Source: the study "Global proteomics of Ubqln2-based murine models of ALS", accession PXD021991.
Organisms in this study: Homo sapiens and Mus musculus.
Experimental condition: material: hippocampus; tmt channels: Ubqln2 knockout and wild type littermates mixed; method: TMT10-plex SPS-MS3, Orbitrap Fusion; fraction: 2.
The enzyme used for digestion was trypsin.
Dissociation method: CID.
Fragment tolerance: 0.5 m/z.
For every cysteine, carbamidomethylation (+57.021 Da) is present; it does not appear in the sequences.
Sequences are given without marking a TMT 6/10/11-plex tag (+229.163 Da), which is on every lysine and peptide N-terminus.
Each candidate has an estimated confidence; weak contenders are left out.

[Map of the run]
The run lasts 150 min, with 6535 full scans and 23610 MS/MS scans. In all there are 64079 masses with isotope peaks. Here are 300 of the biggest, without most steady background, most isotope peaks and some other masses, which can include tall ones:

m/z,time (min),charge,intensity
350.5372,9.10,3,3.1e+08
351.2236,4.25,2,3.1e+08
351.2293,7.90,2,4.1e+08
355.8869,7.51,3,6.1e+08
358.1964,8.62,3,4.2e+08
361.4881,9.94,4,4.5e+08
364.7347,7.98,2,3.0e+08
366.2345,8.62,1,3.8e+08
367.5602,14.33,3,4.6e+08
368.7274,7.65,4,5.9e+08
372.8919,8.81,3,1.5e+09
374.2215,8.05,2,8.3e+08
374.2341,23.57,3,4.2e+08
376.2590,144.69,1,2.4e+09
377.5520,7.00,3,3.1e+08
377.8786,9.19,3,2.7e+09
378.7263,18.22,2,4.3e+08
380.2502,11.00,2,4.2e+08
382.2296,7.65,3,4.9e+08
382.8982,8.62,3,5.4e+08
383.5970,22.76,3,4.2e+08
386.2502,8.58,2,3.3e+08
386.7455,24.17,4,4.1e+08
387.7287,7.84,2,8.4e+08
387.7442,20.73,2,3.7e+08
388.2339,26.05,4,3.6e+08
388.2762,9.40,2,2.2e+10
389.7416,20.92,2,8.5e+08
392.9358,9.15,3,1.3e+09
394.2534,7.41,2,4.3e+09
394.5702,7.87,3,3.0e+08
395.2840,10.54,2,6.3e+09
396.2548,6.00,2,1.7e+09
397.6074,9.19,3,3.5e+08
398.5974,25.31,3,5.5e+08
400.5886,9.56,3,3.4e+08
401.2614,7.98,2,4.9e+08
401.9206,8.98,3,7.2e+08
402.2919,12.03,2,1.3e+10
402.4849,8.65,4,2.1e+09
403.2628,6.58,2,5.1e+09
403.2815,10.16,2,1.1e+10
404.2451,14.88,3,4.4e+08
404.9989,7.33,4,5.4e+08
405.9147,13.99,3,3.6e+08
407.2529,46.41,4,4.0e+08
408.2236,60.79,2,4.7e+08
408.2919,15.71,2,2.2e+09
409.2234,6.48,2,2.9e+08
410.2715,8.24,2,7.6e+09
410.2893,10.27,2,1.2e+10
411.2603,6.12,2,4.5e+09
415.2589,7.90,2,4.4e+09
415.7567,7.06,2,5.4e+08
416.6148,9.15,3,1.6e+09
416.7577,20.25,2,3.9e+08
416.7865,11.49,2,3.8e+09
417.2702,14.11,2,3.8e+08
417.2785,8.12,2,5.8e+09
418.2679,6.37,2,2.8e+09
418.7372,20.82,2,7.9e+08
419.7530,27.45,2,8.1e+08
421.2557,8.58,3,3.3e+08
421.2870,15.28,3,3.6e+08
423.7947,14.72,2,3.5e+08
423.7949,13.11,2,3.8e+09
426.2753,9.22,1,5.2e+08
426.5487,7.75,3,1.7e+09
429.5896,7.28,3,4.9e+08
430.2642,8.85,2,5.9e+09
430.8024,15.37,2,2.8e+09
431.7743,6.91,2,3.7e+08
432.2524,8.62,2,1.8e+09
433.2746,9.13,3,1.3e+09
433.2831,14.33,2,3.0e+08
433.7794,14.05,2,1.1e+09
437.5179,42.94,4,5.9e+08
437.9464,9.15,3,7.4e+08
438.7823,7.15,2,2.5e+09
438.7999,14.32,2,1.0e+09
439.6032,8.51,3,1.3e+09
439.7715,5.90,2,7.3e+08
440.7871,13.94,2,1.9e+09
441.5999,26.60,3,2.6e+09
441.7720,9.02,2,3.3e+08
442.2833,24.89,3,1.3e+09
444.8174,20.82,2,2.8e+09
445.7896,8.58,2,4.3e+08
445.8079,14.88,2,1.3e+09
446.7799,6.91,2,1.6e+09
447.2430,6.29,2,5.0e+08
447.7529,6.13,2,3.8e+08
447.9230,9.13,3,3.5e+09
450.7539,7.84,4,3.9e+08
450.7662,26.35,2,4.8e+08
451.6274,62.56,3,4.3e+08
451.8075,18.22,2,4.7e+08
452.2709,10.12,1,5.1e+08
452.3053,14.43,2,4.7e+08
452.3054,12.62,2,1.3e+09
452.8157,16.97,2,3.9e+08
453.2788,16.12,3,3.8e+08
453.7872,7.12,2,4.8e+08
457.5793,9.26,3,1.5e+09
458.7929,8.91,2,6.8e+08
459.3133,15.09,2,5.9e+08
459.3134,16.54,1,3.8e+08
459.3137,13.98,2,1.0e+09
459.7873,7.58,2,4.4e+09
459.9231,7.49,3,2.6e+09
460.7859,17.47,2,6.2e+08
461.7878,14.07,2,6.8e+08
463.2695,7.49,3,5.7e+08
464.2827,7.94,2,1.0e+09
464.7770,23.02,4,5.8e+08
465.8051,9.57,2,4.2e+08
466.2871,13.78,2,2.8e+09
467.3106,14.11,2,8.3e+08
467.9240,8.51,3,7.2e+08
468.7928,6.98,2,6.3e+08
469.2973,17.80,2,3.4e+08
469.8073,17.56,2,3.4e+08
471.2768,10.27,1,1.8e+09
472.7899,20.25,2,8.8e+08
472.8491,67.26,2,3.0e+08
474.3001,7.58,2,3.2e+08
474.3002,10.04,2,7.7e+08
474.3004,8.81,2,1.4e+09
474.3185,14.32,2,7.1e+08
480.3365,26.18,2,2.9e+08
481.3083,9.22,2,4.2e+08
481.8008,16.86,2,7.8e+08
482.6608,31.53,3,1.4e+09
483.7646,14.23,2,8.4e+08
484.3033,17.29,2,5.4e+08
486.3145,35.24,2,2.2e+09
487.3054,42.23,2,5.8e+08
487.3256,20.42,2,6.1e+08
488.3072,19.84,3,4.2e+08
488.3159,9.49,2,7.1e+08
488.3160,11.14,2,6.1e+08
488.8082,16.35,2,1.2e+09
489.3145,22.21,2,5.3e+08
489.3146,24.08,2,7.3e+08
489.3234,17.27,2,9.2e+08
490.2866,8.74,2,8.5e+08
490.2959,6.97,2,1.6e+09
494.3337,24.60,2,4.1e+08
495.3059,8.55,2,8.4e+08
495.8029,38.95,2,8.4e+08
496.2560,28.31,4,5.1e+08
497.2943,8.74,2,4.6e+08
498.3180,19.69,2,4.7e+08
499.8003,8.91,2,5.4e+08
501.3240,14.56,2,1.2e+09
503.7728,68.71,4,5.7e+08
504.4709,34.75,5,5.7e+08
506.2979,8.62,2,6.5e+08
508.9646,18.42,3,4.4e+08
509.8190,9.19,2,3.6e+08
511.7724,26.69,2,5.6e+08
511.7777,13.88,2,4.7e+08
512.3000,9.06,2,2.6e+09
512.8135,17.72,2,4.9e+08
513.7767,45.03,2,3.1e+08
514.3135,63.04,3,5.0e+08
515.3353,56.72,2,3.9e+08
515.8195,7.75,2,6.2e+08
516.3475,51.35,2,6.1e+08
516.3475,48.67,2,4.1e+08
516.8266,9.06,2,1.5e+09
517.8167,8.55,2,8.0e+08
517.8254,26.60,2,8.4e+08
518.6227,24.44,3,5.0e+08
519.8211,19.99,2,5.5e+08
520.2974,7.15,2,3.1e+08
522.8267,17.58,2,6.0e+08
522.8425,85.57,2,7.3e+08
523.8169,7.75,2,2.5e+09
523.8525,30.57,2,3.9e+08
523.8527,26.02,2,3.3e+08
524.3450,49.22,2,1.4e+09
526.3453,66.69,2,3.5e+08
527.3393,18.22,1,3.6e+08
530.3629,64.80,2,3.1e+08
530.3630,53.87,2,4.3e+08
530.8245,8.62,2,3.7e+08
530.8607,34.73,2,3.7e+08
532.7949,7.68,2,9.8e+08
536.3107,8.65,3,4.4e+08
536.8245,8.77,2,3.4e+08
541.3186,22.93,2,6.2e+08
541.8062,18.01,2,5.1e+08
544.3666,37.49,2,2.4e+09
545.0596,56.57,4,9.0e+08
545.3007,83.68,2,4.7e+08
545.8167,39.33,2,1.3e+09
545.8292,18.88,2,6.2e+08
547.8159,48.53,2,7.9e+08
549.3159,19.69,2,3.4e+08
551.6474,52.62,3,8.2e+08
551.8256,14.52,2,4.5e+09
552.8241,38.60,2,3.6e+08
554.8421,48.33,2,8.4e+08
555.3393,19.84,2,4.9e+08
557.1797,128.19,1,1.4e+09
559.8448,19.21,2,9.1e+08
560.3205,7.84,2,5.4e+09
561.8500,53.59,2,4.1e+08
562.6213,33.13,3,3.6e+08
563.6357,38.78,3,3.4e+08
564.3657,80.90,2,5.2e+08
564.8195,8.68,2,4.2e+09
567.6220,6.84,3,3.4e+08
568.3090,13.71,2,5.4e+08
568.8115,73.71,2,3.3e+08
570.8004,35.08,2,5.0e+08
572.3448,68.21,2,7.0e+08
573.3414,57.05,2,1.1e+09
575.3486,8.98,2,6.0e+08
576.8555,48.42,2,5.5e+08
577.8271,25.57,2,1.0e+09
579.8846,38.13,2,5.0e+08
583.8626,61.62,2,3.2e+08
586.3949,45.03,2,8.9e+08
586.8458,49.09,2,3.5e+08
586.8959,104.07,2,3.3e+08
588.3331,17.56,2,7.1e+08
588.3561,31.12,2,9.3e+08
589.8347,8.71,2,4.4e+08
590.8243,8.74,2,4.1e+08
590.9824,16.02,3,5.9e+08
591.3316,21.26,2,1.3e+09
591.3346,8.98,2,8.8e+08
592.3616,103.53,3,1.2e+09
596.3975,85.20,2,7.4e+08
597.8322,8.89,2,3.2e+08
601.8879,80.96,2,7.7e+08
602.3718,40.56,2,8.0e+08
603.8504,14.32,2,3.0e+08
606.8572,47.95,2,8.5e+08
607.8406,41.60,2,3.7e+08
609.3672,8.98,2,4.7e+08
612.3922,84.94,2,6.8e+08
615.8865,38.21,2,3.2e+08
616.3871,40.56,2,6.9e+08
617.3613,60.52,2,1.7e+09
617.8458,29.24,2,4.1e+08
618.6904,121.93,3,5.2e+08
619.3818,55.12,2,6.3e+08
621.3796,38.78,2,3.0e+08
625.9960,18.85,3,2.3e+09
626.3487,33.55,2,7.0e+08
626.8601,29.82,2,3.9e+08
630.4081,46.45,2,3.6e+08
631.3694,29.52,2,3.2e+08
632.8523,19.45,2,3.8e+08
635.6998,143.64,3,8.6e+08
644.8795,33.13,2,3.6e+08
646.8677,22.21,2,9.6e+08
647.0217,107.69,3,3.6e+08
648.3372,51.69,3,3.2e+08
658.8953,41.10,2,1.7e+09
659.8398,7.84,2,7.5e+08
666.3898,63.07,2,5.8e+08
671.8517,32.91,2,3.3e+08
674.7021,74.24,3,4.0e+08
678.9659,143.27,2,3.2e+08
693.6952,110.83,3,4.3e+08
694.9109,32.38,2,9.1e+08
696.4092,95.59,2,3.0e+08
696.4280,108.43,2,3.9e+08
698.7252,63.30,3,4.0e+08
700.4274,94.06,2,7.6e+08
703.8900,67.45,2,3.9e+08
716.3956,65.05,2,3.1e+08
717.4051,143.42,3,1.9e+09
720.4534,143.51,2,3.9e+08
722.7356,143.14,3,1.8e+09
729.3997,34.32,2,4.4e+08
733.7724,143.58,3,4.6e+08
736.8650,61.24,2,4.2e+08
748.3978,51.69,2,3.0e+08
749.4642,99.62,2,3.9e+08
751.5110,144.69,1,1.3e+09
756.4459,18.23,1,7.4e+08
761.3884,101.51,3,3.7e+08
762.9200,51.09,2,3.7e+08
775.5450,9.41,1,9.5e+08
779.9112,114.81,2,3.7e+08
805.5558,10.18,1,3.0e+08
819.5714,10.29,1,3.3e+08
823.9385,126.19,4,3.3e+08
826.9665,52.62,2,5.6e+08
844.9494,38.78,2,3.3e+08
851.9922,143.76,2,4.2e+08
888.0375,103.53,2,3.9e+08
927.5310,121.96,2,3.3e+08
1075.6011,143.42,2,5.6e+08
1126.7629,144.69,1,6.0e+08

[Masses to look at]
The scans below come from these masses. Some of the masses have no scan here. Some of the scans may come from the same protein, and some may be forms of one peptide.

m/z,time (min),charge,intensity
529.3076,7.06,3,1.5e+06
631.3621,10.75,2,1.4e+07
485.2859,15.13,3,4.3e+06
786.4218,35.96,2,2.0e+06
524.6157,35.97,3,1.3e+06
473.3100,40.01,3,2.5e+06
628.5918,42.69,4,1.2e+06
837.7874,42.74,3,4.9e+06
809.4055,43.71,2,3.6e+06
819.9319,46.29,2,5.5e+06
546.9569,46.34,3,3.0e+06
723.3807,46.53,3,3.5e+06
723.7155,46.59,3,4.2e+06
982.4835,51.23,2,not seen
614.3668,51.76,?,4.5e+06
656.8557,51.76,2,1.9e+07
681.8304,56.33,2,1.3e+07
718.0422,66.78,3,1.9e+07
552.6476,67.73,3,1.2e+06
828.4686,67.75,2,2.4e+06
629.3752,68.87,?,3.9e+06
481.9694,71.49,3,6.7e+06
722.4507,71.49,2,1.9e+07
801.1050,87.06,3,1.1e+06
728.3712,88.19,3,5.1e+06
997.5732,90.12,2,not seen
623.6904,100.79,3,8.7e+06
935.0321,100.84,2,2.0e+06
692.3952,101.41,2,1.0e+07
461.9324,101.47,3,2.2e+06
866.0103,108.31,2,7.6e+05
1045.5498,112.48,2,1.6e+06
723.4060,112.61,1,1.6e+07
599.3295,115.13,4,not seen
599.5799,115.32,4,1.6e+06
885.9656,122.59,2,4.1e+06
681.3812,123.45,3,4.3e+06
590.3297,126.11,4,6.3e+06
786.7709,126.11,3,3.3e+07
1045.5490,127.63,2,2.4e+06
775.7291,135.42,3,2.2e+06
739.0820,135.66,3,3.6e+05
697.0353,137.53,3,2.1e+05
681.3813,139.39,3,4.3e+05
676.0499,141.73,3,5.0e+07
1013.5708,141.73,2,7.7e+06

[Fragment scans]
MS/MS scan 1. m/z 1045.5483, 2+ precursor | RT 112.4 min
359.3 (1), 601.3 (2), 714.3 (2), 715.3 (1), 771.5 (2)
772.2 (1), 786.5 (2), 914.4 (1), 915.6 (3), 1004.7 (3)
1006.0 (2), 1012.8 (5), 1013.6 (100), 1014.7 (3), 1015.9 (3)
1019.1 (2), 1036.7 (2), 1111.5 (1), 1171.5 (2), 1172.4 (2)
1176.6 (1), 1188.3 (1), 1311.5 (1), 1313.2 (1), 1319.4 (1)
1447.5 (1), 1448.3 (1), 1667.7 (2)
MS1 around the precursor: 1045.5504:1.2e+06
Assignments: 771.5 = y7; 601.3 = b3
Candidate peptides: {"EIEIAEQEM[Oxidation]PALMALR at M+1": "likely, 80%"}

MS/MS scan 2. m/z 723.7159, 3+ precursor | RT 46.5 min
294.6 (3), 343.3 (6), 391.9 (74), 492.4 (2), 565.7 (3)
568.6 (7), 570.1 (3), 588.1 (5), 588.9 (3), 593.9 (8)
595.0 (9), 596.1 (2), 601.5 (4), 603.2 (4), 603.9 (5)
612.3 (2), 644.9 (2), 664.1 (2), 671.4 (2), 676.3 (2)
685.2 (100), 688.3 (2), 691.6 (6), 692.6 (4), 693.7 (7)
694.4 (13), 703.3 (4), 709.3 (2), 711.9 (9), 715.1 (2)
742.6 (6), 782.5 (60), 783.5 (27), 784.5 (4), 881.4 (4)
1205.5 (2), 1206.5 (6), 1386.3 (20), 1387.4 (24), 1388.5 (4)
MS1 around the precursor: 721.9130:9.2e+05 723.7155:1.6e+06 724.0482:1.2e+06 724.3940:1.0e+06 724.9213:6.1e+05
Assignments: 588.1 = y3; 294.6 = y3^2; 685.2 = y4; 343.3 = y4^2; 782.5 = y5; 391.9 = y5^2; 664.1 = b4; 568.6 = b8^2; 1386.3 = b10; 693.7 = b10^2; 570.1 = y3-H2O; 1205.5 = b9-H2O; 603.2 = b9-H2O^2; 783.5 = y5 M+1
Candidate peptides: {"AYTVNQETSYPPPDK at M+1": "very likely, 90%"}

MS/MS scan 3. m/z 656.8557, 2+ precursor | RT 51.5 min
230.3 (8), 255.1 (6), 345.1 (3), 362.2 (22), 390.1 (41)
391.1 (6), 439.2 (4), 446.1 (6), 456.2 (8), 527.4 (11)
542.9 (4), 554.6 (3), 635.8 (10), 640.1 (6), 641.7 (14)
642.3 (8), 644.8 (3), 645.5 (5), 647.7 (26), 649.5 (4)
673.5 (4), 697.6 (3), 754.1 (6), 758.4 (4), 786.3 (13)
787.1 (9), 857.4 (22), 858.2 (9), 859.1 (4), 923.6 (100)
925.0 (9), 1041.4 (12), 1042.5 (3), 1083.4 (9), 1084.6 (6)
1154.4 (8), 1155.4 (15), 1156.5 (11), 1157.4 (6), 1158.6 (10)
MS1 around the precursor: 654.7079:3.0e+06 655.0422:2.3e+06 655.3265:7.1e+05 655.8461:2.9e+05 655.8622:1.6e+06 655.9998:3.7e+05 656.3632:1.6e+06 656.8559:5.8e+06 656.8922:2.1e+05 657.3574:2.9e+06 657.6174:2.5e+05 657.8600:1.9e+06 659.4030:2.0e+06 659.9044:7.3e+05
Assignments: 456.2 = y4; 923.6 = y8; 390.1 = b1; 786.3 = b4; 857.4 = b5; 1041.4 = b7; 439.2 = y4-NH3; 362.2 = a1; 758.4 = a4; 647.7 = parent-H2O^2; 391.1 = b1 M+1; 858.2 = b5 M+1; 1042.5 = b7 M+1
Candidate peptides: {"CPWLAPSPR": "near certain, 99%"}

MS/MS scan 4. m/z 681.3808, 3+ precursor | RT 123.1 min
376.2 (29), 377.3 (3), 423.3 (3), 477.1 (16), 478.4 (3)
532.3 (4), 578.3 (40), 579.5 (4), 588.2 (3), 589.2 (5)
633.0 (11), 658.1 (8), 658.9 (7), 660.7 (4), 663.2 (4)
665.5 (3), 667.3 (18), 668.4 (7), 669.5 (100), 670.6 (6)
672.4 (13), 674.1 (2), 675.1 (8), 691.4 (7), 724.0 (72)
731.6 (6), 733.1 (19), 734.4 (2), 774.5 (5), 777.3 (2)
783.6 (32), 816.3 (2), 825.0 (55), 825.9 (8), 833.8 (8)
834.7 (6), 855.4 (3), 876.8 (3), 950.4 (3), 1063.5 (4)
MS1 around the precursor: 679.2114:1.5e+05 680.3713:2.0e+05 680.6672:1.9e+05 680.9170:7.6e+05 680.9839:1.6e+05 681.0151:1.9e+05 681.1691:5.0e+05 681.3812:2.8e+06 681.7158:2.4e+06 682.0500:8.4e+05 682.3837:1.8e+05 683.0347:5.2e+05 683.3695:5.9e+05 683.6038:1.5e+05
Assignments: 376.2 = y1; 477.1 = y2; 578.3 = y3; 691.4 = y4; 950.4 = b6; 1063.5 = b7; 532.3 = b7^2; 633.0 = b9^2; 733.1 = b11^2; 783.6 = b12^2; 667.3 = b10-H2O^2; 724.0 = b11-H2O^2; 825.0 = b13-H2O^2; 377.3 = y1 M+1; 579.5 = y3 M+1
Candidate peptides: {"EMM[Oxidation]LSIINSSITTK": "toss-up, 60%", "EM[Oxidation]MLSIINSSITTK": "toss-up, 40%"}
The site of the modification is ambiguous.

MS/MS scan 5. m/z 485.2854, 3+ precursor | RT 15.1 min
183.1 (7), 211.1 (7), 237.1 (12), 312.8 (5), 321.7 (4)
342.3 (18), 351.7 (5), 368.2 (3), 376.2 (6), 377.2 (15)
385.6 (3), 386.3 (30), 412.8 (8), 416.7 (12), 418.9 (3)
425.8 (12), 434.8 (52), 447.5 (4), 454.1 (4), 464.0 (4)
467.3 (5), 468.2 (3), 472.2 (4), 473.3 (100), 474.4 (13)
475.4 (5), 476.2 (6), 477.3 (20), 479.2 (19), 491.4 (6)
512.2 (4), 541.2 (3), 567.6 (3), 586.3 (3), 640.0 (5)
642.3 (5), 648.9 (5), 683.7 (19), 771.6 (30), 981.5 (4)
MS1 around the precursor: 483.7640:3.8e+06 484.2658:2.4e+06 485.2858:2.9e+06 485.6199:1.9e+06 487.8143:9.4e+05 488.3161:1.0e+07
Assignments: 376.2 = y1; 473.3 = y2; 237.1 = y2^2; 586.3 = y3; 683.7 = y4; 342.3 = y4^2; 454.1 = b2; 541.2 = b3; 642.3 = b4; 321.7 = b4^2; 771.6 = b5; 386.3 = b5^2; 434.8 = b6^2; 981.5 = b7; 491.4 = b7^2; 312.8 = b4-H2O^2; 377.2 = b5-H2O^2; 425.8 = b6-H2O^2; 479.2 = parent-H2O^3; 474.4 = y2 M+1
Candidate peptides: {"SHSTEPLPK": "near certain, 99%"}

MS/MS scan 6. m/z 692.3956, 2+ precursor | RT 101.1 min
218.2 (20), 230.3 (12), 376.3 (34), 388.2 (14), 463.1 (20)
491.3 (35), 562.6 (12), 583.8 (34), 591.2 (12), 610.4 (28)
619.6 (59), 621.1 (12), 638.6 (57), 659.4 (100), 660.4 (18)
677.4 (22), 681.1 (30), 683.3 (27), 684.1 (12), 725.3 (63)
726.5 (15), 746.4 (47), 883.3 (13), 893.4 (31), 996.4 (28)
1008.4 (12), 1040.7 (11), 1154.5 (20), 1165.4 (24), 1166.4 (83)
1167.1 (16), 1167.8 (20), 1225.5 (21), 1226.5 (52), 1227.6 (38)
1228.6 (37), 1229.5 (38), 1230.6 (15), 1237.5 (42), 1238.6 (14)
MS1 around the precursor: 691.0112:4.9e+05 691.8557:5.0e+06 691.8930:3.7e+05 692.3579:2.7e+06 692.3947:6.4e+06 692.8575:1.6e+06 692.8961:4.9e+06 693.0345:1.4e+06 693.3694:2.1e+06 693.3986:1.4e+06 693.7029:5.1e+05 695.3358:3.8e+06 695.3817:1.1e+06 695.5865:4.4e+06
Assignments: 376.3 = y1; 659.4 = y3; 746.4 = y4; 893.4 = y5; 1040.7 = y6; 491.3 = b3; 725.3 = b5; 1008.4 = b7; 610.4 = a4; 683.3 = parent-H2O^2; 660.4 = y3 M+1
Candidate peptides: {"GGFFSPWK": "near certain, 99%"}

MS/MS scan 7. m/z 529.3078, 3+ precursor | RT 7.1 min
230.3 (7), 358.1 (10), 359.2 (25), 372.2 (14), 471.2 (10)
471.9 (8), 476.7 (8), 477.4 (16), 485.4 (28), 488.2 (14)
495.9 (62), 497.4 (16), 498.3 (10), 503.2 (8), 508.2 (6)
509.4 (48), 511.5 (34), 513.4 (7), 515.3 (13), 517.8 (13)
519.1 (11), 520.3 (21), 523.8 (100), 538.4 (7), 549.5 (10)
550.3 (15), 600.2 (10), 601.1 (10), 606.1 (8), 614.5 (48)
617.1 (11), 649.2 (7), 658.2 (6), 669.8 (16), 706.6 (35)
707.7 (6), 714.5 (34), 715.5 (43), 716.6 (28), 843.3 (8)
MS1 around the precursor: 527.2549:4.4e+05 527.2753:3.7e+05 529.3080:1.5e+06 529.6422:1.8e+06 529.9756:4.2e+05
Assignments: 359.2 = y3; 488.2 = y4; 617.1 = y5; 843.3 = y7; 601.1 = y8^2; 372.2 = b2^2; 485.4 = b4^2; 550.3 = b5^2; 614.5 = b6^2; 658.2 = b7^2; 706.6 = b8^2; 358.1 = a1; 715.5 = a2; 471.2 = y4-NH3 or b8^3
Candidate peptides: {"RKPEEESPR": "very likely, 95%"}

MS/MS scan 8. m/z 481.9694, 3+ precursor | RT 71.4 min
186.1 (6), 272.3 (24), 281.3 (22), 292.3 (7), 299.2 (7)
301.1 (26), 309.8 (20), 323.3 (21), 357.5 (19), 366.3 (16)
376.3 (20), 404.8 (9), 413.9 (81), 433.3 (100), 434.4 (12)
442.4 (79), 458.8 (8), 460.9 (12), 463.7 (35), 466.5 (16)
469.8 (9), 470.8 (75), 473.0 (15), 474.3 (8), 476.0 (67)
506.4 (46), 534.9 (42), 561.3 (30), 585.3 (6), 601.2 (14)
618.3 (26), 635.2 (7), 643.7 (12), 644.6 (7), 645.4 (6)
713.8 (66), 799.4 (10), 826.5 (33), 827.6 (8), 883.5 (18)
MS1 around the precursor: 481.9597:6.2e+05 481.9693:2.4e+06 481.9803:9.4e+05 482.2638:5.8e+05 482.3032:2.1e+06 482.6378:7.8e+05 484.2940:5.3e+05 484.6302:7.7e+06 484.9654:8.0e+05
Assignments: 376.3 = y1; 433.3 = y2; 561.3 = y3; 281.3 = y3^2; 618.3 = y4; 309.8 = y4^2; 366.3 = y5^2; 585.3 = b3; 826.5 = b5; 413.9 = b5^2; 883.5 = b6; 442.4 = b6^2; 506.4 = b7^2; 534.9 = b8^2; 404.8 = b5-H2O^2; 476.0 = parent-H2O^3; 434.4 = y2 M+1; 827.6 = b5 M+1
Candidate peptides: {"LIEQLGQGK": "near certain, 99%"}

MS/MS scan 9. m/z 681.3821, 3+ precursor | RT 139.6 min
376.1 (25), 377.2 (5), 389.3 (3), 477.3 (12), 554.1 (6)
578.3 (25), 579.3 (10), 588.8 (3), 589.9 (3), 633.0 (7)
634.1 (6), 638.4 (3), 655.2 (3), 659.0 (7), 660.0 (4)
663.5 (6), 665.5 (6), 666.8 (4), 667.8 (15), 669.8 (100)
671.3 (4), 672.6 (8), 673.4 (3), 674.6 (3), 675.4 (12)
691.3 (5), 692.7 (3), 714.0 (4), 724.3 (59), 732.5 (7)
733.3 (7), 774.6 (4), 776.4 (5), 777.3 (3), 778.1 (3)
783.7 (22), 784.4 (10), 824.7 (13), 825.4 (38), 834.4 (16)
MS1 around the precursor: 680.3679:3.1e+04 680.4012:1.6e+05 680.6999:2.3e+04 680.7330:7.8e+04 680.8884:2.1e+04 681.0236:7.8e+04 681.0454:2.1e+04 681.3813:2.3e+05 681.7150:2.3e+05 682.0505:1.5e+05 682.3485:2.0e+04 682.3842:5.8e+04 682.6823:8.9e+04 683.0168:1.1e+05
Assignments: 376.1 = y1; 477.3 = y2; 578.3 = y3; 691.3 = y4; 783.7 = b12^2; 675.4 = parent-H2O^3; 377.2 = y1 M+1; 579.3 = y3 M+1
Candidate peptides: {"EMM[Oxidation]LSIINSSITTK": "toss-up, 50%", "EM[Oxidation]MLSIINSSITTK": "toss-up, 40%"}
The site of the modification is ambiguous.

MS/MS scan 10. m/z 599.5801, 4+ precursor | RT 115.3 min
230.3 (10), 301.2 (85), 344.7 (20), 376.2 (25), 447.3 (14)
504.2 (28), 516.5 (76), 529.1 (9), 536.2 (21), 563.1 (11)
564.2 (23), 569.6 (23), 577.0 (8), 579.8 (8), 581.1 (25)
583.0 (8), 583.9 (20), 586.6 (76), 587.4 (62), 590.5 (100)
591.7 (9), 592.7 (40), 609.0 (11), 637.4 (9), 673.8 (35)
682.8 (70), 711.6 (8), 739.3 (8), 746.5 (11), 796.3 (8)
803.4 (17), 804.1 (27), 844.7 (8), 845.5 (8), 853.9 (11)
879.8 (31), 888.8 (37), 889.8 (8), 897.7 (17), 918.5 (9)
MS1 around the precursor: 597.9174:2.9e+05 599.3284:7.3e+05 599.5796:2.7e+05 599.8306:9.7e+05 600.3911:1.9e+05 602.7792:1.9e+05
Assignments: 376.2 = y1; 447.3 = y2; 504.2 = y3; 301.2 = y4^2; 344.7 = y5^2; 529.1 = y9^2; 609.0 = y10^2; 682.8 = y11^2; 739.3 = y12^2; 796.3 = y13^2; 918.5 = b7; 803.4 = b13^2; 853.9 = b14^2; 897.7 = b15^2
Candidate peptides: {"FVLSGANIM[Oxidation]CPGLTSPGAK at M+1": "near certain, 98%"}

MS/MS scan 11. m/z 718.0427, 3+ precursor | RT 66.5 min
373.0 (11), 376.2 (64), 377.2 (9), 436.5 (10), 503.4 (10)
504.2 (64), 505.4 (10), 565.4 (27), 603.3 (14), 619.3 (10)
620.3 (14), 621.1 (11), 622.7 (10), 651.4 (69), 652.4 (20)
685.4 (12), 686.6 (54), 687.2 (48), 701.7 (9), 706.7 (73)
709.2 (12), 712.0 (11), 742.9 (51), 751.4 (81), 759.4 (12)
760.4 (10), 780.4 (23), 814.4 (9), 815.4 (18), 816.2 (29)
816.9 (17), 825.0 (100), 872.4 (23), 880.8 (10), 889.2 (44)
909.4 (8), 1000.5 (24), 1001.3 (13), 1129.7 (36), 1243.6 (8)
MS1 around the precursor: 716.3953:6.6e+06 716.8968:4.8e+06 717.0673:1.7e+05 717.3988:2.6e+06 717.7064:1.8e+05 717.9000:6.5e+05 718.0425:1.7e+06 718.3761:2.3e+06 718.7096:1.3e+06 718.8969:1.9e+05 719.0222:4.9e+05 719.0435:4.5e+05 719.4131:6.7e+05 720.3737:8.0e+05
Assignments: 376.2 = y1; 504.2 = y2; 651.4 = y3; 780.4 = y4; 909.4 = y5; 759.4 = b4; 872.4 = b5; 1000.5 = b6; 1129.7 = b7; 565.4 = b7^2; 1243.6 = b8; 622.7 = b8^2; 686.6 = b9^2; 751.4 = b10^2; 825.0 = b11^2; 889.2 = b12^2; 503.4 = y6-H2O^2; 603.3 = a3; 377.2 = y1 M+1; 652.4 = y3 M+1; 1001.3 = b6 M+1
Candidate peptides: {"LQCQLQENEEFQK": "near certain, 99%"}

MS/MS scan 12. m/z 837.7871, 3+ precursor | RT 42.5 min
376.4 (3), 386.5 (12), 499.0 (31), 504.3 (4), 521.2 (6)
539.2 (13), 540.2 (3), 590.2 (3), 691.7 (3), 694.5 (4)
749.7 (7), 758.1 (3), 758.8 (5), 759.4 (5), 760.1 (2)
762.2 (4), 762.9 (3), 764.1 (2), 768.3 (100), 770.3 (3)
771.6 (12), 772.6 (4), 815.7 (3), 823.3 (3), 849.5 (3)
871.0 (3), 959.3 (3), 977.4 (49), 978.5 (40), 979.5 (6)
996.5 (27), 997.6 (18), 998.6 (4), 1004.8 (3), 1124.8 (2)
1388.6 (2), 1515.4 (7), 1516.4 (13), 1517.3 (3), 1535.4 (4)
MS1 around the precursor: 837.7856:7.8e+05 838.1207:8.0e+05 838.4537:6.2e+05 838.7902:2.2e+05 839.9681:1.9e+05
Assignments: 504.3 = y2; 771.6 = y5; 386.5 = y5^2; 996.5 = y7; 499.0 = y7^2; 1124.8 = y8; 768.3 = y12^2; 590.2 = b4; 762.2 = b6; 849.5 = b7; 977.4 = b8; 694.5 = b12^2; 871.0 = b15^2; 959.3 = b8-H2O; 772.6 = y5 M+1; 997.6 = y7 M+1
Candidate peptides: {"SSSVTASQPPESQPQPGLQK": "near certain, 99%"}

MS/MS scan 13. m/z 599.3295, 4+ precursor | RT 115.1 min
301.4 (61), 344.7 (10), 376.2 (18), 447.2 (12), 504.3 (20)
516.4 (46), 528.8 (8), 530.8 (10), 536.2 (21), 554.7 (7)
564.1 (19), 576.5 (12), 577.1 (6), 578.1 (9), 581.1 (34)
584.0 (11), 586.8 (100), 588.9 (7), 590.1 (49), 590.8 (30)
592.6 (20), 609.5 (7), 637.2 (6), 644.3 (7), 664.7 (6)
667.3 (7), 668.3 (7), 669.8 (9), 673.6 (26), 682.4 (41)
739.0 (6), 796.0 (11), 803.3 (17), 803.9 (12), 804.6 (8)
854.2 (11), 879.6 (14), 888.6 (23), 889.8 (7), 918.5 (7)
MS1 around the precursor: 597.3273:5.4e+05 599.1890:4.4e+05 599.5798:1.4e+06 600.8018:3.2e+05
Assignments: 376.2 = y1; 447.2 = y2; 504.3 = y3; 301.4 = y4^2; 344.7 = y5^2; 528.8 = y9^2; 682.4 = y11^2; 739.0 = y12^2; 796.0 = y13^2; 804.6 = b6; 918.5 = b7; 516.4 = b8^2; 590.1 = b9^2; 669.8 = b10^2; 803.3 = b13^2; 854.2 = b14^2; 581.1 = b9-H2O^2; 888.6 = b15-H2O^2
Candidate peptides: {"FVLSGANIM[Oxidation]CPGLTSPGAK": "near certain, 99%"}

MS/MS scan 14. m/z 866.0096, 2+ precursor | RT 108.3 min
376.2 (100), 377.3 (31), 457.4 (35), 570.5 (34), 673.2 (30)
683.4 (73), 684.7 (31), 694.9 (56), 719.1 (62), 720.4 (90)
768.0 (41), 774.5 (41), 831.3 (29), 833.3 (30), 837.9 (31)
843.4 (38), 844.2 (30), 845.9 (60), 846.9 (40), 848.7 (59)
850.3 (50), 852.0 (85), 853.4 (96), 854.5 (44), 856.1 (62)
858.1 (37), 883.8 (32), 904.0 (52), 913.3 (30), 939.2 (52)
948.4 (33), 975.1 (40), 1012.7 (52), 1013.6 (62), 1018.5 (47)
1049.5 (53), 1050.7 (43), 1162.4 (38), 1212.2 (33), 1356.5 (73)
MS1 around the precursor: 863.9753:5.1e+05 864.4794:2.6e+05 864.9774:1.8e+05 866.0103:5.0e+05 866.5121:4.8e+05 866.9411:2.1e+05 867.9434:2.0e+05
Assignments: 376.2 = y1; 719.1 = y4; 848.7 = y5; 457.4 = b2; 570.5 = b3; 683.4 = b4; 1012.7 = b7; 831.3 = y5-NH3; 377.3 = y1 M+1
Candidate peptides: {"VQLLTVEPMDK": "near certain, 99%"}

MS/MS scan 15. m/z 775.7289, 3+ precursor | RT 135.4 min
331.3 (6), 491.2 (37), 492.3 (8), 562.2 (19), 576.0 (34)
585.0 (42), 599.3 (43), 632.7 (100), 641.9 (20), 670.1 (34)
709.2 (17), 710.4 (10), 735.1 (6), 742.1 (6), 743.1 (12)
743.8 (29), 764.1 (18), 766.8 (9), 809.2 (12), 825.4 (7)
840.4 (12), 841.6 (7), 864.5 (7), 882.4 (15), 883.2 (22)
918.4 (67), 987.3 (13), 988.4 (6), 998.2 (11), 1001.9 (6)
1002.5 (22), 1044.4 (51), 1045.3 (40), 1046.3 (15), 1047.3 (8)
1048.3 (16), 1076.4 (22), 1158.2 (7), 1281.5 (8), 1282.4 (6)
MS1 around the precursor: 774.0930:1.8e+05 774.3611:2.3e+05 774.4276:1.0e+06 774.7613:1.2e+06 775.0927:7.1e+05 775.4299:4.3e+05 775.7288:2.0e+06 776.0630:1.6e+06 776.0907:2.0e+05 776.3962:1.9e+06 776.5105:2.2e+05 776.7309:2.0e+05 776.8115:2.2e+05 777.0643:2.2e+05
Assignments: 331.3 = y3; 491.2 = y4; 562.2 = y5; 709.2 = y6; 840.4 = y7; 987.3 = y8; 1044.4 = y9; 599.3 = b4; 825.4 = b6; 585.0 = b9^2; 1281.5 = b10; 670.1 = b11^2; 743.8 = b12^2; 809.2 = b13^2; 882.4 = b14^2; 918.4 = b15^2; 998.2 = b16^2; 1076.4 = b18^2; 576.0 = b9-H2O^2; 492.3 = y4 M+1; 710.4 = y6 M+1; 988.4 = y8 M+1; 1045.3 = y9 M+1; 1282.4 = b10 M+1
Candidate peptides: {"AANIPEQNTIGFMFACVGR": "near certain, 99%"}

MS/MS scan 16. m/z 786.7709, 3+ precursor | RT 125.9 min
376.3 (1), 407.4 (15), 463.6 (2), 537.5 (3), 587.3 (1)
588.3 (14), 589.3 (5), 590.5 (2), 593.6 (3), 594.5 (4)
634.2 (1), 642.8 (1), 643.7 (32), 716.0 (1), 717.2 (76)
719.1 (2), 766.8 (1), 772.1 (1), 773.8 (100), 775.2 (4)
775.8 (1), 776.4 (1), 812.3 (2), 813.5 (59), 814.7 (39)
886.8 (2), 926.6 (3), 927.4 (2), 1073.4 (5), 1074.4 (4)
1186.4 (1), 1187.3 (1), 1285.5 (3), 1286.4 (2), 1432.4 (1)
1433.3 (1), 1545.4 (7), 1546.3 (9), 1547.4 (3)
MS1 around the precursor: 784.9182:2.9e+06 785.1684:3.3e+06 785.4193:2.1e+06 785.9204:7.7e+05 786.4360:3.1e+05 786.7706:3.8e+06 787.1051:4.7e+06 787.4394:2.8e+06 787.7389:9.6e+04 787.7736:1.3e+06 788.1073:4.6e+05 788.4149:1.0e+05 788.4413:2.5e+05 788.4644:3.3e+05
Assignments: 588.3 = y3; 813.5 = y5; 407.4 = y5^2; 926.6 = y6; 593.6 = b9^2; 717.2 = b11^2; 773.8 = b12^2; 812.3 = b6-NH3; 643.7 = y9^2 or b10^2; 589.3 = y3 M+1; 814.7 = y5 M+1
Candidate peptides: {"AQGLTEEDIVFLPQPDK": "near certain, 99%"}

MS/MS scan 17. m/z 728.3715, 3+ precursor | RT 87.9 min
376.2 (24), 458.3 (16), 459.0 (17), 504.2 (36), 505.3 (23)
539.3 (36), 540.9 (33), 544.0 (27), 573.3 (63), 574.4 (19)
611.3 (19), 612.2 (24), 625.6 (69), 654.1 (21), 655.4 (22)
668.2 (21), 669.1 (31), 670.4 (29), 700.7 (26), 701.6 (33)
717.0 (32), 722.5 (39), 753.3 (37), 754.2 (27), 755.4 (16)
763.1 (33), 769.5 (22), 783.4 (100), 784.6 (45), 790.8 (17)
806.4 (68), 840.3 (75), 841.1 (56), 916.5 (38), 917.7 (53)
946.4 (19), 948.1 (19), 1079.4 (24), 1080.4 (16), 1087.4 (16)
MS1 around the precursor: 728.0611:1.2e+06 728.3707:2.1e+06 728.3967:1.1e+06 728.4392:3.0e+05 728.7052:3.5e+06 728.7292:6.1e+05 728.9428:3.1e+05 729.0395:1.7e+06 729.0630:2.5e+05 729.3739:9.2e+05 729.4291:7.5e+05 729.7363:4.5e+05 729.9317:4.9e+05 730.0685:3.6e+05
Assignments: 539.3 = y4; 753.3 = y6; 916.5 = y7; 1079.4 = y8; 700.7 = y11^2; 458.3 = b2; 573.3 = b3; 670.4 = b4; 783.4 = b5; 946.4 = b6; 948.1 = b14^2; 544.0 = b8-H2O^2; 722.5 = parent-H2O^3; 574.4 = b3 M+1; 1080.4 = y8 M+1
Candidate peptides: {"IDDPIYGTYYVDHINR": "near certain, 99%"}

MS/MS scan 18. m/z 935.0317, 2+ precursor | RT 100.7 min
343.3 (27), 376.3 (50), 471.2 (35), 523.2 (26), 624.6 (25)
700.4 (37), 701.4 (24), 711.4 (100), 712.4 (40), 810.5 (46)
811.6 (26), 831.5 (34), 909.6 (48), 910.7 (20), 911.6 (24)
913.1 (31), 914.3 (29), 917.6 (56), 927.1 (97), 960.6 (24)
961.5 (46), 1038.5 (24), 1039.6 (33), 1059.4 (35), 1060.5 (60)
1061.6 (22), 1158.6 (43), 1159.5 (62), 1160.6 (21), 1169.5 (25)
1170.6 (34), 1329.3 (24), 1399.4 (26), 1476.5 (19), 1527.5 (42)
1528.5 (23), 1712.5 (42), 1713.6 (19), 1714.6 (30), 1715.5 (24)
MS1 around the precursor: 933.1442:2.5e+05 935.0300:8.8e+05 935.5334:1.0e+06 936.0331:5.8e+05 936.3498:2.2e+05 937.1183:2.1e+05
Assignments: 376.3 = y1; 523.2 = y2; 711.4 = y4; 810.5 = y5; 909.6 = y6; 1038.5 = y7; 1169.5 = y8; 343.3 = b1; 471.2 = b2; 700.4 = b4; 831.5 = b5; 960.6 = b6; 1059.4 = b7; 1158.6 = b8; 712.4 = y4 M+1; 811.6 = y5 M+1; 910.7 = y6 M+1
Candidate peptides: {"IQTQMEVVSTFK": "near certain, 99%"}

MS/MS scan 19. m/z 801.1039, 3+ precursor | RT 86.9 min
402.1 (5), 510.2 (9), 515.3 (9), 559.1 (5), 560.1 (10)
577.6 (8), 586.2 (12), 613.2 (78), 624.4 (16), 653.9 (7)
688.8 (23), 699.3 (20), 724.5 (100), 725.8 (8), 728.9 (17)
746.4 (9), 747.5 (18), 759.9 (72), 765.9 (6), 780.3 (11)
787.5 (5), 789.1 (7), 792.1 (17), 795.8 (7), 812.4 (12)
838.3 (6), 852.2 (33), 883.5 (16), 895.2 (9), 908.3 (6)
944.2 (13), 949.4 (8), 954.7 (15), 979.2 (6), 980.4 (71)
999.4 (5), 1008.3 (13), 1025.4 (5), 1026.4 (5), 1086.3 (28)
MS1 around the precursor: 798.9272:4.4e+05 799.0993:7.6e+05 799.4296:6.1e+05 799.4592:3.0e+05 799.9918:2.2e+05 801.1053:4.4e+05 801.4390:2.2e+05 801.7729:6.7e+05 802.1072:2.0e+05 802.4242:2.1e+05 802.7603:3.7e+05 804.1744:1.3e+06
Assignments: 515.3 = y4; 586.2 = y5; 699.3 = y6; 812.4 = y7; 883.5 = y8; 1025.4 = y10; 577.6 = y11^2; 510.2 = b5^2; 560.1 = b6^2; 624.4 = b7^2; 688.8 = b8^2; 724.5 = b9^2; 759.9 = b10^2; 852.2 = b12^2; 944.2 = b14^2; 1008.3 = b15^2; 1086.3 = b16^2; 747.5 = y14-H2O^2
Candidate peptides: {"KSESEVEEAAAIIAQRPD": "near certain, 99%"}

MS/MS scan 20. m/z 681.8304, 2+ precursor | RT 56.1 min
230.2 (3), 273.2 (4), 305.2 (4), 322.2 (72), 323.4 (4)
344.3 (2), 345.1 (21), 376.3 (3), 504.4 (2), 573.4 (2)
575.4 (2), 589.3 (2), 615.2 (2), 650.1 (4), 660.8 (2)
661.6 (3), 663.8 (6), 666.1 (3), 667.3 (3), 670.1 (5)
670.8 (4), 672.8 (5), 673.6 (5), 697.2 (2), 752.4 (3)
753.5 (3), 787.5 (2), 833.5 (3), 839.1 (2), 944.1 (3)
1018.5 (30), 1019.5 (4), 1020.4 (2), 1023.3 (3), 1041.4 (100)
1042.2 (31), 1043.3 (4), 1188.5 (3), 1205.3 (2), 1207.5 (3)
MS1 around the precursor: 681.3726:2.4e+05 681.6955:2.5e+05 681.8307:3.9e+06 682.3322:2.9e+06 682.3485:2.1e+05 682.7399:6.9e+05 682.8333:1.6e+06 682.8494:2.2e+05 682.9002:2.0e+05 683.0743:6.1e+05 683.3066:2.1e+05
Assignments: 322.2 = y2; 1018.5 = y8; 345.1 = b1; 589.3 = b3; 752.4 = b4; 1041.4 = b7; 1188.5 = b8; 305.2 = y2-NH3; 1023.3 = b7-H2O; 672.8 = parent-H2O^2; 1019.5 = y8 M+1; 1042.2 = b7 M+1
Candidate peptides: {"DPFYSSDFR": "near certain, 99%"}

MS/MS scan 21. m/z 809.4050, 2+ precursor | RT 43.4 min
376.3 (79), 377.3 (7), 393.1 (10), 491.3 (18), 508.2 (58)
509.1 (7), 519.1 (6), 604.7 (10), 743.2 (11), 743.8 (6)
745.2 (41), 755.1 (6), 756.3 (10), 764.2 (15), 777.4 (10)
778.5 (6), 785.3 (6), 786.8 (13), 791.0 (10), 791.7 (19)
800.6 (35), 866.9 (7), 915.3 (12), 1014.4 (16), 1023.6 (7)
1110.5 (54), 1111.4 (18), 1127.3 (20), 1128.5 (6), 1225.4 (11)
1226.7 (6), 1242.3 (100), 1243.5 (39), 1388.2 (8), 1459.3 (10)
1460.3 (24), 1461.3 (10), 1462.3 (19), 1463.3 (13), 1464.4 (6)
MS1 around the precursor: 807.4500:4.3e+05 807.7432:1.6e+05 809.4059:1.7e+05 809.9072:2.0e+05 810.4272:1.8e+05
Assignments: 376.3 = y1; 491.3 = y2; 1023.6 = y6; 1110.5 = y7; 1225.4 = y8; 393.1 = b1; 508.2 = b2; 755.1 = b4; 915.3 = b5; 1014.4 = b6; 1127.3 = b7; 1242.3 = b8; 800.6 = parent-H2O^2; 377.3 = y1 M+1; 509.1 = b2 M+1; 1111.4 = y7 M+1; 1128.5 = b7 M+1; 1243.5 = b8 M+1
Candidate peptides: {"YDSCCVIDK": "near certain, 99%"}

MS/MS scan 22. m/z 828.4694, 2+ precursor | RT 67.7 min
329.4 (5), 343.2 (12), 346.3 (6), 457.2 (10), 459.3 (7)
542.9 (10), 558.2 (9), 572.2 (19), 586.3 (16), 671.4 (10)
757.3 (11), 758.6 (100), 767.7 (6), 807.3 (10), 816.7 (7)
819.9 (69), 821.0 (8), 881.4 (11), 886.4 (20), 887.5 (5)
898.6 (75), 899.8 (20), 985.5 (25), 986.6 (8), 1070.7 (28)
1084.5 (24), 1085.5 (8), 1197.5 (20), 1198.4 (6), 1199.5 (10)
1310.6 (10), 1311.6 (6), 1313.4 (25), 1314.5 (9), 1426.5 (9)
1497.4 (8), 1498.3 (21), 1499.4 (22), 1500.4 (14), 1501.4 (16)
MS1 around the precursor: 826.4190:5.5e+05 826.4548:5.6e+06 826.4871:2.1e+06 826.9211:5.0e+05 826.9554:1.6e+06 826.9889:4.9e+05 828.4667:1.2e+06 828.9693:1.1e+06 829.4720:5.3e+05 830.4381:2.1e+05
Assignments: 346.3 = y3; 459.3 = y4; 572.2 = y5; 671.4 = y6; 898.6 = y8; 1070.7 = y10; 1199.5 = y11; 1313.4 = y12; 343.2 = b1; 457.2 = b2; 586.3 = b3; 758.6 = b5; 886.4 = b6; 985.5 = b7; 1084.5 = b8; 1197.5 = b9; 1310.6 = b10; 881.4 = y8-NH3; 558.2 = a3; 887.5 = b6 M+1; 986.6 = b7 M+1; 1085.5 = b8 M+1; 1198.4 = b9 M+1; 1311.6 = b10 M+1; 1314.5 = y12 M+1
Candidate peptides: {"LNEGDQVVLINGR": "near certain, 99%"}

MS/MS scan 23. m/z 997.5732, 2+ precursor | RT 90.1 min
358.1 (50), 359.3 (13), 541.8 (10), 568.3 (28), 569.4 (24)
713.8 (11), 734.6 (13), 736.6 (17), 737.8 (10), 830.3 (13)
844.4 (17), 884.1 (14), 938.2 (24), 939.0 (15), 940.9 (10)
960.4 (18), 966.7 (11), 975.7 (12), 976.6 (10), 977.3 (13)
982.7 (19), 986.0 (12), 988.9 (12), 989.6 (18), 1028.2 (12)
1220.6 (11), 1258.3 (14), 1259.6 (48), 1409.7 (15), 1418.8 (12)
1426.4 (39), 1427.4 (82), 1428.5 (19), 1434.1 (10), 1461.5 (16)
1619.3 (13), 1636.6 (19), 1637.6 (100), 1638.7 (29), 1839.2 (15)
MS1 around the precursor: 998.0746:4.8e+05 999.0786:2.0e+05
Assignments: 734.6 = y5; 1426.4 = y11; 713.8 = y11^2; 1636.6 = y13; 358.1 = b1; 568.3 = b3; 736.6 = b5; 1409.7 = y11-NH3; 359.3 = b1 M+1
Candidate peptides: {"QPLPAPYTYSIGTK": "very likely, 90%"}

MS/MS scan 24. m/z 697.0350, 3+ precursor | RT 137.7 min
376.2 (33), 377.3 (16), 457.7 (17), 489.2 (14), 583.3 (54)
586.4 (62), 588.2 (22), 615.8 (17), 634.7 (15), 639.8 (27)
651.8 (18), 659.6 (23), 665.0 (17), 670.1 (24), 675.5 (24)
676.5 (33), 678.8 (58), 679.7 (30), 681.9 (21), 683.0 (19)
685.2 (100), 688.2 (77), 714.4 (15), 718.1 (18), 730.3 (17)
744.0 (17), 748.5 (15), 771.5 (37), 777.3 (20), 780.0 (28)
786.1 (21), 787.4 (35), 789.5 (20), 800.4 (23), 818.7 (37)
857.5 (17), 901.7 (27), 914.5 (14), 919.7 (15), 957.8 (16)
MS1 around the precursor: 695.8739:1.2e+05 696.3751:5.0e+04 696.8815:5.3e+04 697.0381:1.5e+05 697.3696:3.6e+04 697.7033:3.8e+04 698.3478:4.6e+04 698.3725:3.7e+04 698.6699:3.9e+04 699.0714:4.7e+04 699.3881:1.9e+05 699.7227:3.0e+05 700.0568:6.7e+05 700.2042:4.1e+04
Assignments: 771.5 = y7; 588.2 = y10^2; 688.2 = y12^2; 714.4 = b4; 914.5 = b6; 586.4 = b8^2; 744.0 = b11^2; 901.7 = b14^2; 583.3 = b3-H2O; 800.4 = b12^2 or y14-H2O^2
Candidate peptides: {"EIEIAEQEM[Oxidation]PALMALR": "toss-up, 60%"}

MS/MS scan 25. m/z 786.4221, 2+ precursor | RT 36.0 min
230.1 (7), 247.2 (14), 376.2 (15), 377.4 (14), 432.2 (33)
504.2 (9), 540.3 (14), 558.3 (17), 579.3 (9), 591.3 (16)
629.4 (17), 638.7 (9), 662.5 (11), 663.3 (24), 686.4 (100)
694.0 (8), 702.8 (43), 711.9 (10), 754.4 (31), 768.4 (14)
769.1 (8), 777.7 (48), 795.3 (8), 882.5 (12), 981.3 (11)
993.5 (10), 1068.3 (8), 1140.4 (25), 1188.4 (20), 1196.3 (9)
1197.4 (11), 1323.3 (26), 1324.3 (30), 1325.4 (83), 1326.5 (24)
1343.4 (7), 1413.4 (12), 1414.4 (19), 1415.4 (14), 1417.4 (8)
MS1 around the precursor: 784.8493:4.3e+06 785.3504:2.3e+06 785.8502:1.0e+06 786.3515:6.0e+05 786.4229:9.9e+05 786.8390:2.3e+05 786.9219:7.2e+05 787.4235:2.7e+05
Assignments: 376.2 = y1; 504.2 = y3; 591.3 = y4; 993.5 = y8; 1140.4 = y9; 432.2 = b2; 579.3 = b3; 795.3 = b5; 882.5 = b6; 981.3 = b7; 1068.3 = b8; 1196.3 = b10; 777.7 = parent-H2O^2
Candidate peptides: {"SDFSESVSGAK": "near certain, 99%"}

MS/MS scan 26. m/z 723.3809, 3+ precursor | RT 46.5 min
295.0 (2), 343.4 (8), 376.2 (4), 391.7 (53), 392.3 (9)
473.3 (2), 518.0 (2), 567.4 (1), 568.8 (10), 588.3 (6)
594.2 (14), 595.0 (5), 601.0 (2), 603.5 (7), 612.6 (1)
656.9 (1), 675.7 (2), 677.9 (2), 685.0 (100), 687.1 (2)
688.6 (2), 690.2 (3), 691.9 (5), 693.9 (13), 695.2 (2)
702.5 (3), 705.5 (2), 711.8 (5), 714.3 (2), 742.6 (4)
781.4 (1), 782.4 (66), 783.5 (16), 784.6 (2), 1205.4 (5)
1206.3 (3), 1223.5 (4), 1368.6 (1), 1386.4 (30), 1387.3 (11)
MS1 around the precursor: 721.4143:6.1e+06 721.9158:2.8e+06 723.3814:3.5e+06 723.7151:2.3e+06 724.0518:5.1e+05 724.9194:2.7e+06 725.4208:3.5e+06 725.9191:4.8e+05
Assignments: 376.2 = y1; 588.3 = y3; 343.4 = y4^2; 782.4 = y5; 391.7 = y5^2; 568.8 = b8^2; 1223.5 = b9; 1386.4 = b10; 693.9 = b10^2; 742.6 = b11^2; 1205.4 = b9-H2O; 685.0 = b10-H2O^2 or y4; 783.5 = y5 M+1; 1206.3 = b9-H2O M+1; 1387.3 = b10 M+1
Candidate peptides: {"AYTVNQETSYPPPDK": "very likely, 90%"}

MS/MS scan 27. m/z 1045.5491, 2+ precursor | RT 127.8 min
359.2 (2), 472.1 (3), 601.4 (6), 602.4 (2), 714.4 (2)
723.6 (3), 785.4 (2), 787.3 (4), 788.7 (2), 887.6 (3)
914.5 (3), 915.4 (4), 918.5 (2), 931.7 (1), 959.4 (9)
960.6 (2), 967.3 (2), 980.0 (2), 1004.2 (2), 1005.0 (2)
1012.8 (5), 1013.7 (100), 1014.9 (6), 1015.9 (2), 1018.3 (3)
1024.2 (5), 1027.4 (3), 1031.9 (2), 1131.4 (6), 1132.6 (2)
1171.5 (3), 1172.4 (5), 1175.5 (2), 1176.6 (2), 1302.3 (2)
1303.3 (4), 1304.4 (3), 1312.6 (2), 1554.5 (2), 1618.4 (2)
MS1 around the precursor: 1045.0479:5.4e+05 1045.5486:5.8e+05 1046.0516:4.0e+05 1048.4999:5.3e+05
Assignments: 787.3 = y7; 1175.5 = y10; 472.1 = b2; 714.4 = b4; 785.4 = b5; 914.5 = b6; 1171.5 = b8; 1302.3 = b9; 1176.6 = y10 M+1
Candidate peptides: {"EIEIAEQEMPALM[Oxidation]ALR at M+1": "very likely, 90%"}

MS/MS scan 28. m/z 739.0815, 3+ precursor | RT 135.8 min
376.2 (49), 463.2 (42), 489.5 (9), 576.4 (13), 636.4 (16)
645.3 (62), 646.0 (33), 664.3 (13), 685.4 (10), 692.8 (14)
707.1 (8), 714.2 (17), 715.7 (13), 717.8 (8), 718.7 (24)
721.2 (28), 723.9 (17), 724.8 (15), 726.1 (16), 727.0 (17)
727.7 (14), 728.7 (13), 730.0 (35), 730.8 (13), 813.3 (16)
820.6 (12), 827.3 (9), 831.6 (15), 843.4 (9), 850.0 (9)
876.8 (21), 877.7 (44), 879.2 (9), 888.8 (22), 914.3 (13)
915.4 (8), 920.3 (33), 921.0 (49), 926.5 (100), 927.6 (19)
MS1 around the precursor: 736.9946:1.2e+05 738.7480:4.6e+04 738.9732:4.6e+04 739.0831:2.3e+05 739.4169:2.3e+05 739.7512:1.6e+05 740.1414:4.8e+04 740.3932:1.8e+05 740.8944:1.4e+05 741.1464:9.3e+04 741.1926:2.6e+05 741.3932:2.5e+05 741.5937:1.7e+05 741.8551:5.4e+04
Assignments: 376.2 = y1; 463.2 = y2; 576.4 = y3; 843.4 = y6; 645.3 = y10^2; 813.3 = b5; 926.5 = b6; 820.6 = b13^2; 876.8 = b14^2; 920.3 = b15^2; 927.6 = b6 M+1
Candidate peptides: {"EEDPIIPFSDGPIISK": "very likely, 90%"}

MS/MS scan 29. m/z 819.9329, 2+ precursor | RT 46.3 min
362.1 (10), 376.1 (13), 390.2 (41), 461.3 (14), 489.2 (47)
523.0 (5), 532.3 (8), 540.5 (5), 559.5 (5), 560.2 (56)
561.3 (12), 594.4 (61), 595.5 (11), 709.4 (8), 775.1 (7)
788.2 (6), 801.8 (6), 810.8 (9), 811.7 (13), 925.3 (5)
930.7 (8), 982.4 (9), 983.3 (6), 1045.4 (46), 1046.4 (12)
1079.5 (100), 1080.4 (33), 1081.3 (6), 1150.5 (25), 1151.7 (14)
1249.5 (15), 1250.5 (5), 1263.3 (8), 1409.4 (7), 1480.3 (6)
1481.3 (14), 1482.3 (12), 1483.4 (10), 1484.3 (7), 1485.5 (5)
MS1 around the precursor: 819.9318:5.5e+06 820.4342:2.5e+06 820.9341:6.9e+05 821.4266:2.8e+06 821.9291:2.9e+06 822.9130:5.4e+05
Assignments: 376.1 = y1; 594.4 = y3; 709.4 = y4; 925.3 = y6; 982.4 = y7; 1079.5 = y8; 540.5 = y8^2; 1150.5 = y9; 1249.5 = y10; 390.2 = b1; 489.2 = b2; 560.2 = b3; 1045.4 = b8; 362.1 = a1; 461.3 = a2; 532.3 = a3; 810.8 = parent-H2O^2; 811.7 = parent-NH3^2; 561.3 = b3 M+1; 595.5 = y3 M+1; 983.3 = y7 M+1; 1046.4 = b8 M+1; 1080.4 = y8 M+1; 1250.5 = y10 M+1
Candidate peptides: {"CVAPGSEDAFK": "near certain, 99%"}

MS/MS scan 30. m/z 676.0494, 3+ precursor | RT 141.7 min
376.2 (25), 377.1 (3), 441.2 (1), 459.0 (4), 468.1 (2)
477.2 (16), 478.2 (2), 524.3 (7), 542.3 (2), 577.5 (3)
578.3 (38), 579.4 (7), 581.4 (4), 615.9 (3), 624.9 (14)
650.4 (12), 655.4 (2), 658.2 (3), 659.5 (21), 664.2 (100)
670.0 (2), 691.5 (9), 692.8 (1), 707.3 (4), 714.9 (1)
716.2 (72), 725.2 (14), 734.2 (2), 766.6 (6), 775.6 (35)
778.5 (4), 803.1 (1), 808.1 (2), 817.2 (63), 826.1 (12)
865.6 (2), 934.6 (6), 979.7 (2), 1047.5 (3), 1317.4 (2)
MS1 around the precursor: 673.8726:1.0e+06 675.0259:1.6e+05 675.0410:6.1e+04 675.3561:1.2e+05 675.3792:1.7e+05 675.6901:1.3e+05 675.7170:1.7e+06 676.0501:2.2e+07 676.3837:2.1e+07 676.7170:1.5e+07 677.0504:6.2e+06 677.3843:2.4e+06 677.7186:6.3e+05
Assignments: 376.2 = y1; 477.2 = y2; 578.3 = y3; 691.5 = y4; 778.5 = y5; 934.6 = b6; 1047.5 = b7; 524.3 = b7^2; 581.4 = b8^2; 624.9 = b9^2; 725.2 = b11^2; 775.6 = b12^2; 615.9 = b9-H2O^2; 659.5 = b10-H2O^2; 817.2 = b13-H2O^2; 716.2 = b11-H2O^2 or b4-H2O; 826.1 = b13^2 or y13-NH3^2; 377.1 = y1 M+1; 478.2 = y2 M+1; 579.4 = y3 M+1
Candidate peptides: {"EMMLSIINSSITTK": "near certain, 99%"}

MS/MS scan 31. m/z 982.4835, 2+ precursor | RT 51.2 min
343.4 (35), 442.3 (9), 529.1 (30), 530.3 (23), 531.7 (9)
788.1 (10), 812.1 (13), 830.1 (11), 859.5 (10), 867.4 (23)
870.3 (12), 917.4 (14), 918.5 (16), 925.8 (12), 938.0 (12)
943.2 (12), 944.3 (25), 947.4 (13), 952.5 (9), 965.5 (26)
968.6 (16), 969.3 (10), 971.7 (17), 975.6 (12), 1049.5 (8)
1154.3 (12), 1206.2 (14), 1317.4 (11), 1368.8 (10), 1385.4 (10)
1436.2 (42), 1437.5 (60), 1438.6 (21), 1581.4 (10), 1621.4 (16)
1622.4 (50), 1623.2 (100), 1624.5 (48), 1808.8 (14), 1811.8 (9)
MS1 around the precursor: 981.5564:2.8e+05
Assignments: 529.1 = y5; 859.5 = y8; 1437.5 = y14; 1621.4 = y16; 343.4 = b1; 788.1 = b6; 917.4 = b7; 1438.6 = y14 M+1
Candidate peptides: {"LPSSSSEMGSQDGSPLR": "very likely, 90%"}

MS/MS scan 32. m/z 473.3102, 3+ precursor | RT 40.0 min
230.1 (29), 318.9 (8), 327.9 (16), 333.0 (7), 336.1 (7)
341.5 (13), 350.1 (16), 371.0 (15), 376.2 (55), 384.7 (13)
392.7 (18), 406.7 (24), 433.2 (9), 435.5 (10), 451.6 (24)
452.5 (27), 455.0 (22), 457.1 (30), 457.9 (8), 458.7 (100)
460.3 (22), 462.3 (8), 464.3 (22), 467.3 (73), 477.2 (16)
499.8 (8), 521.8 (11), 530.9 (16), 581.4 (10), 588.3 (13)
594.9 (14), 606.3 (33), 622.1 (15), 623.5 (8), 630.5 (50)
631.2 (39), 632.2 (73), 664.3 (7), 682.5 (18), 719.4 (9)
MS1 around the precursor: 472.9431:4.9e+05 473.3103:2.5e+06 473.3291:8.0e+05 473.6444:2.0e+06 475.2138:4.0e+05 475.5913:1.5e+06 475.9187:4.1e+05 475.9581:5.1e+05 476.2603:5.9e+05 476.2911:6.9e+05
Assignments: 376.2 = y1; 477.2 = y2; 606.3 = y3; 719.4 = y4; 460.3 = y6^2; 350.1 = b4^2; 406.7 = b5^2; 521.8 = b7^2; 588.3 = y3-H2O; 581.4 = b3-NH3; 462.3 = b6-H2O^2; 467.3 = parent-H2O^3
Candidate peptides: {"RIVTLETK": "near certain, 99%"}

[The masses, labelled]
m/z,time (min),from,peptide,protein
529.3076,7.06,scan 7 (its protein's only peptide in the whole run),RKPEEESPR,Nasp (rests on one peptide)
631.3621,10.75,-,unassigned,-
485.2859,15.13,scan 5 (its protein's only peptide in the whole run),SHSTEPLPK,Nyap2 (rests on one peptide)
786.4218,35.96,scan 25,SDFSESVSGAK,Rc3h2
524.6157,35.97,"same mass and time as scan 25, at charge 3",SDFSESVSGAK,Rc3h2
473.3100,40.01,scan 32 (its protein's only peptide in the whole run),RIVTLETK,Kcnn2 (rests on one peptide)
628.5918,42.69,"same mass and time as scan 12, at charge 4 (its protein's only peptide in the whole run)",SSSVTASQPPESQPQPGLQK,Prrc2b (rests on one peptide)
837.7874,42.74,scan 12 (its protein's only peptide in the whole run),SSSVTASQPPESQPQPGLQK,Prrc2b (rests on one peptide)
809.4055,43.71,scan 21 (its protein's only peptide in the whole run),YDSCCVIDK,Thra (rests on one peptide)
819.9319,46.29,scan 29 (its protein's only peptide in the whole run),CVAPGSEDAFK,Dnajc27 (rests on one peptide)
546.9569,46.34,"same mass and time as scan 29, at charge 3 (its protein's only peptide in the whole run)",CVAPGSEDAFK,Dnajc27 (rests on one peptide)
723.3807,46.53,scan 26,AYTVNQETSYPPPDK,Clmn
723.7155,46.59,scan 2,AYTVNQETSYPPPDK at M+1,Clmn
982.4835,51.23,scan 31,LPSSSSEMGSQDGSPLR,Ggt7
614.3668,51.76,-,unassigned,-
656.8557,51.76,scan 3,CPWLAPSPR,Hsdl1
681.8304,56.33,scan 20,DPFYSSDFR,Clmn
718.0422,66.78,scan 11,LQCQLQENEEFQK,Macf1
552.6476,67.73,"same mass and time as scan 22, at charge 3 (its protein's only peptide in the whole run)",LNEGDQVVLINGR,Ptpn4 (rests on one peptide)
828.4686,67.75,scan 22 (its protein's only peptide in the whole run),LNEGDQVVLINGR,Ptpn4 (rests on one peptide)
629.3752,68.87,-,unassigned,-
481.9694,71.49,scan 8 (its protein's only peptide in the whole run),LIEQLGQGK,Ppp4r4 (rests on one peptide)
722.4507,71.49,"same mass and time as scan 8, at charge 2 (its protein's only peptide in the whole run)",LIEQLGQGK,Ppp4r4 (rests on one peptide)
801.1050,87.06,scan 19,KSESEVEEAAAIIAQRPD,Dbn1
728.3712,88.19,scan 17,IDDPIYGTYYVDHINR,Magi2
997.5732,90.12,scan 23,QPLPAPYTYSIGTK,Ptpn23
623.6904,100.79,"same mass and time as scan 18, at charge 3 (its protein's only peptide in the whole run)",IQTQMEVVSTFK,Atp2b3 (rests on one peptide)
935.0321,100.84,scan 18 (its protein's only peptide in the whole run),IQTQMEVVSTFK,Atp2b3 (rests on one peptide)
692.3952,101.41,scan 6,GGFFSPWK,Magi2
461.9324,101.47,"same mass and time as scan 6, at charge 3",GGFFSPWK,Magi2
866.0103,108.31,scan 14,VQLLTVEPMDK,Clmn
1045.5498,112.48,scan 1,EIEIAEQEM[Oxidation]PALMALR at M+1 (uncertain),"Ahcyl2, if the peptide is right"
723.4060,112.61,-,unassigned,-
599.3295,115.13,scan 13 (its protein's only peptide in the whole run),FVLSGANIM[Oxidation]CPGLTSPGAK,Mcts1 (or a close relative) (rests on one peptide)
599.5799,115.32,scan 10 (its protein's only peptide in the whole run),FVLSGANIM[Oxidation]CPGLTSPGAK at M+1,Mcts1 (or a close relative) (rests on one peptide)
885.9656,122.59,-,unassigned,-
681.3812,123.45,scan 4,EMM[Oxidation]LSIINSSITTK (site uncertain),Cct3
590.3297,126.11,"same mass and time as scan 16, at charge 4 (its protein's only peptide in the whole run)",AQGLTEEDIVFLPQPDK,Ptgds (rests on one peptide)
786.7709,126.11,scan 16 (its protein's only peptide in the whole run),AQGLTEEDIVFLPQPDK,Ptgds (rests on one peptide)
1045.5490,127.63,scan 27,EIEIAEQEMPALM[Oxidation]ALR at M+1,Ahcyl2
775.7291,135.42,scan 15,AANIPEQNTIGFMFACVGR,Fbxo22
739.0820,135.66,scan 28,EEDPIIPFSDGPIISK,Rc3h2
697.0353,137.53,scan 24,EIEIAEQEM[Oxidation]PALMALR (uncertain),"Ahcyl2, if the peptide is right"
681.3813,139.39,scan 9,EMM[Oxidation]LSIINSSITTK (site uncertain),Cct3
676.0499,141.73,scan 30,EMMLSIINSSITTK,Cct3
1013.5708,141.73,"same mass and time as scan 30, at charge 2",EMMLSIINSSITTK,Cct3

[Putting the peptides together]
- Scans 2, 14, 20 and 26: 3 peptides of Calmin (Clmn, Q8C5W0). These scans cover residues 335-349, 441-449 and 552-562 of its 1052 residues.
- Scans 6 and 17: 2 peptides of Membrane-associated guanylate kinase, WW and PDZ domain-containing protein 2 (Magi2, Q9WVQ1). These scans cover residues 356-371 and 681-688 of its 1275 residues.
- Scans 25 and 28: 2 peptides of Roquin-2 (Rc3h2, P0C090). These scans cover residues 815-825 and 887-902 of its 1187 residues.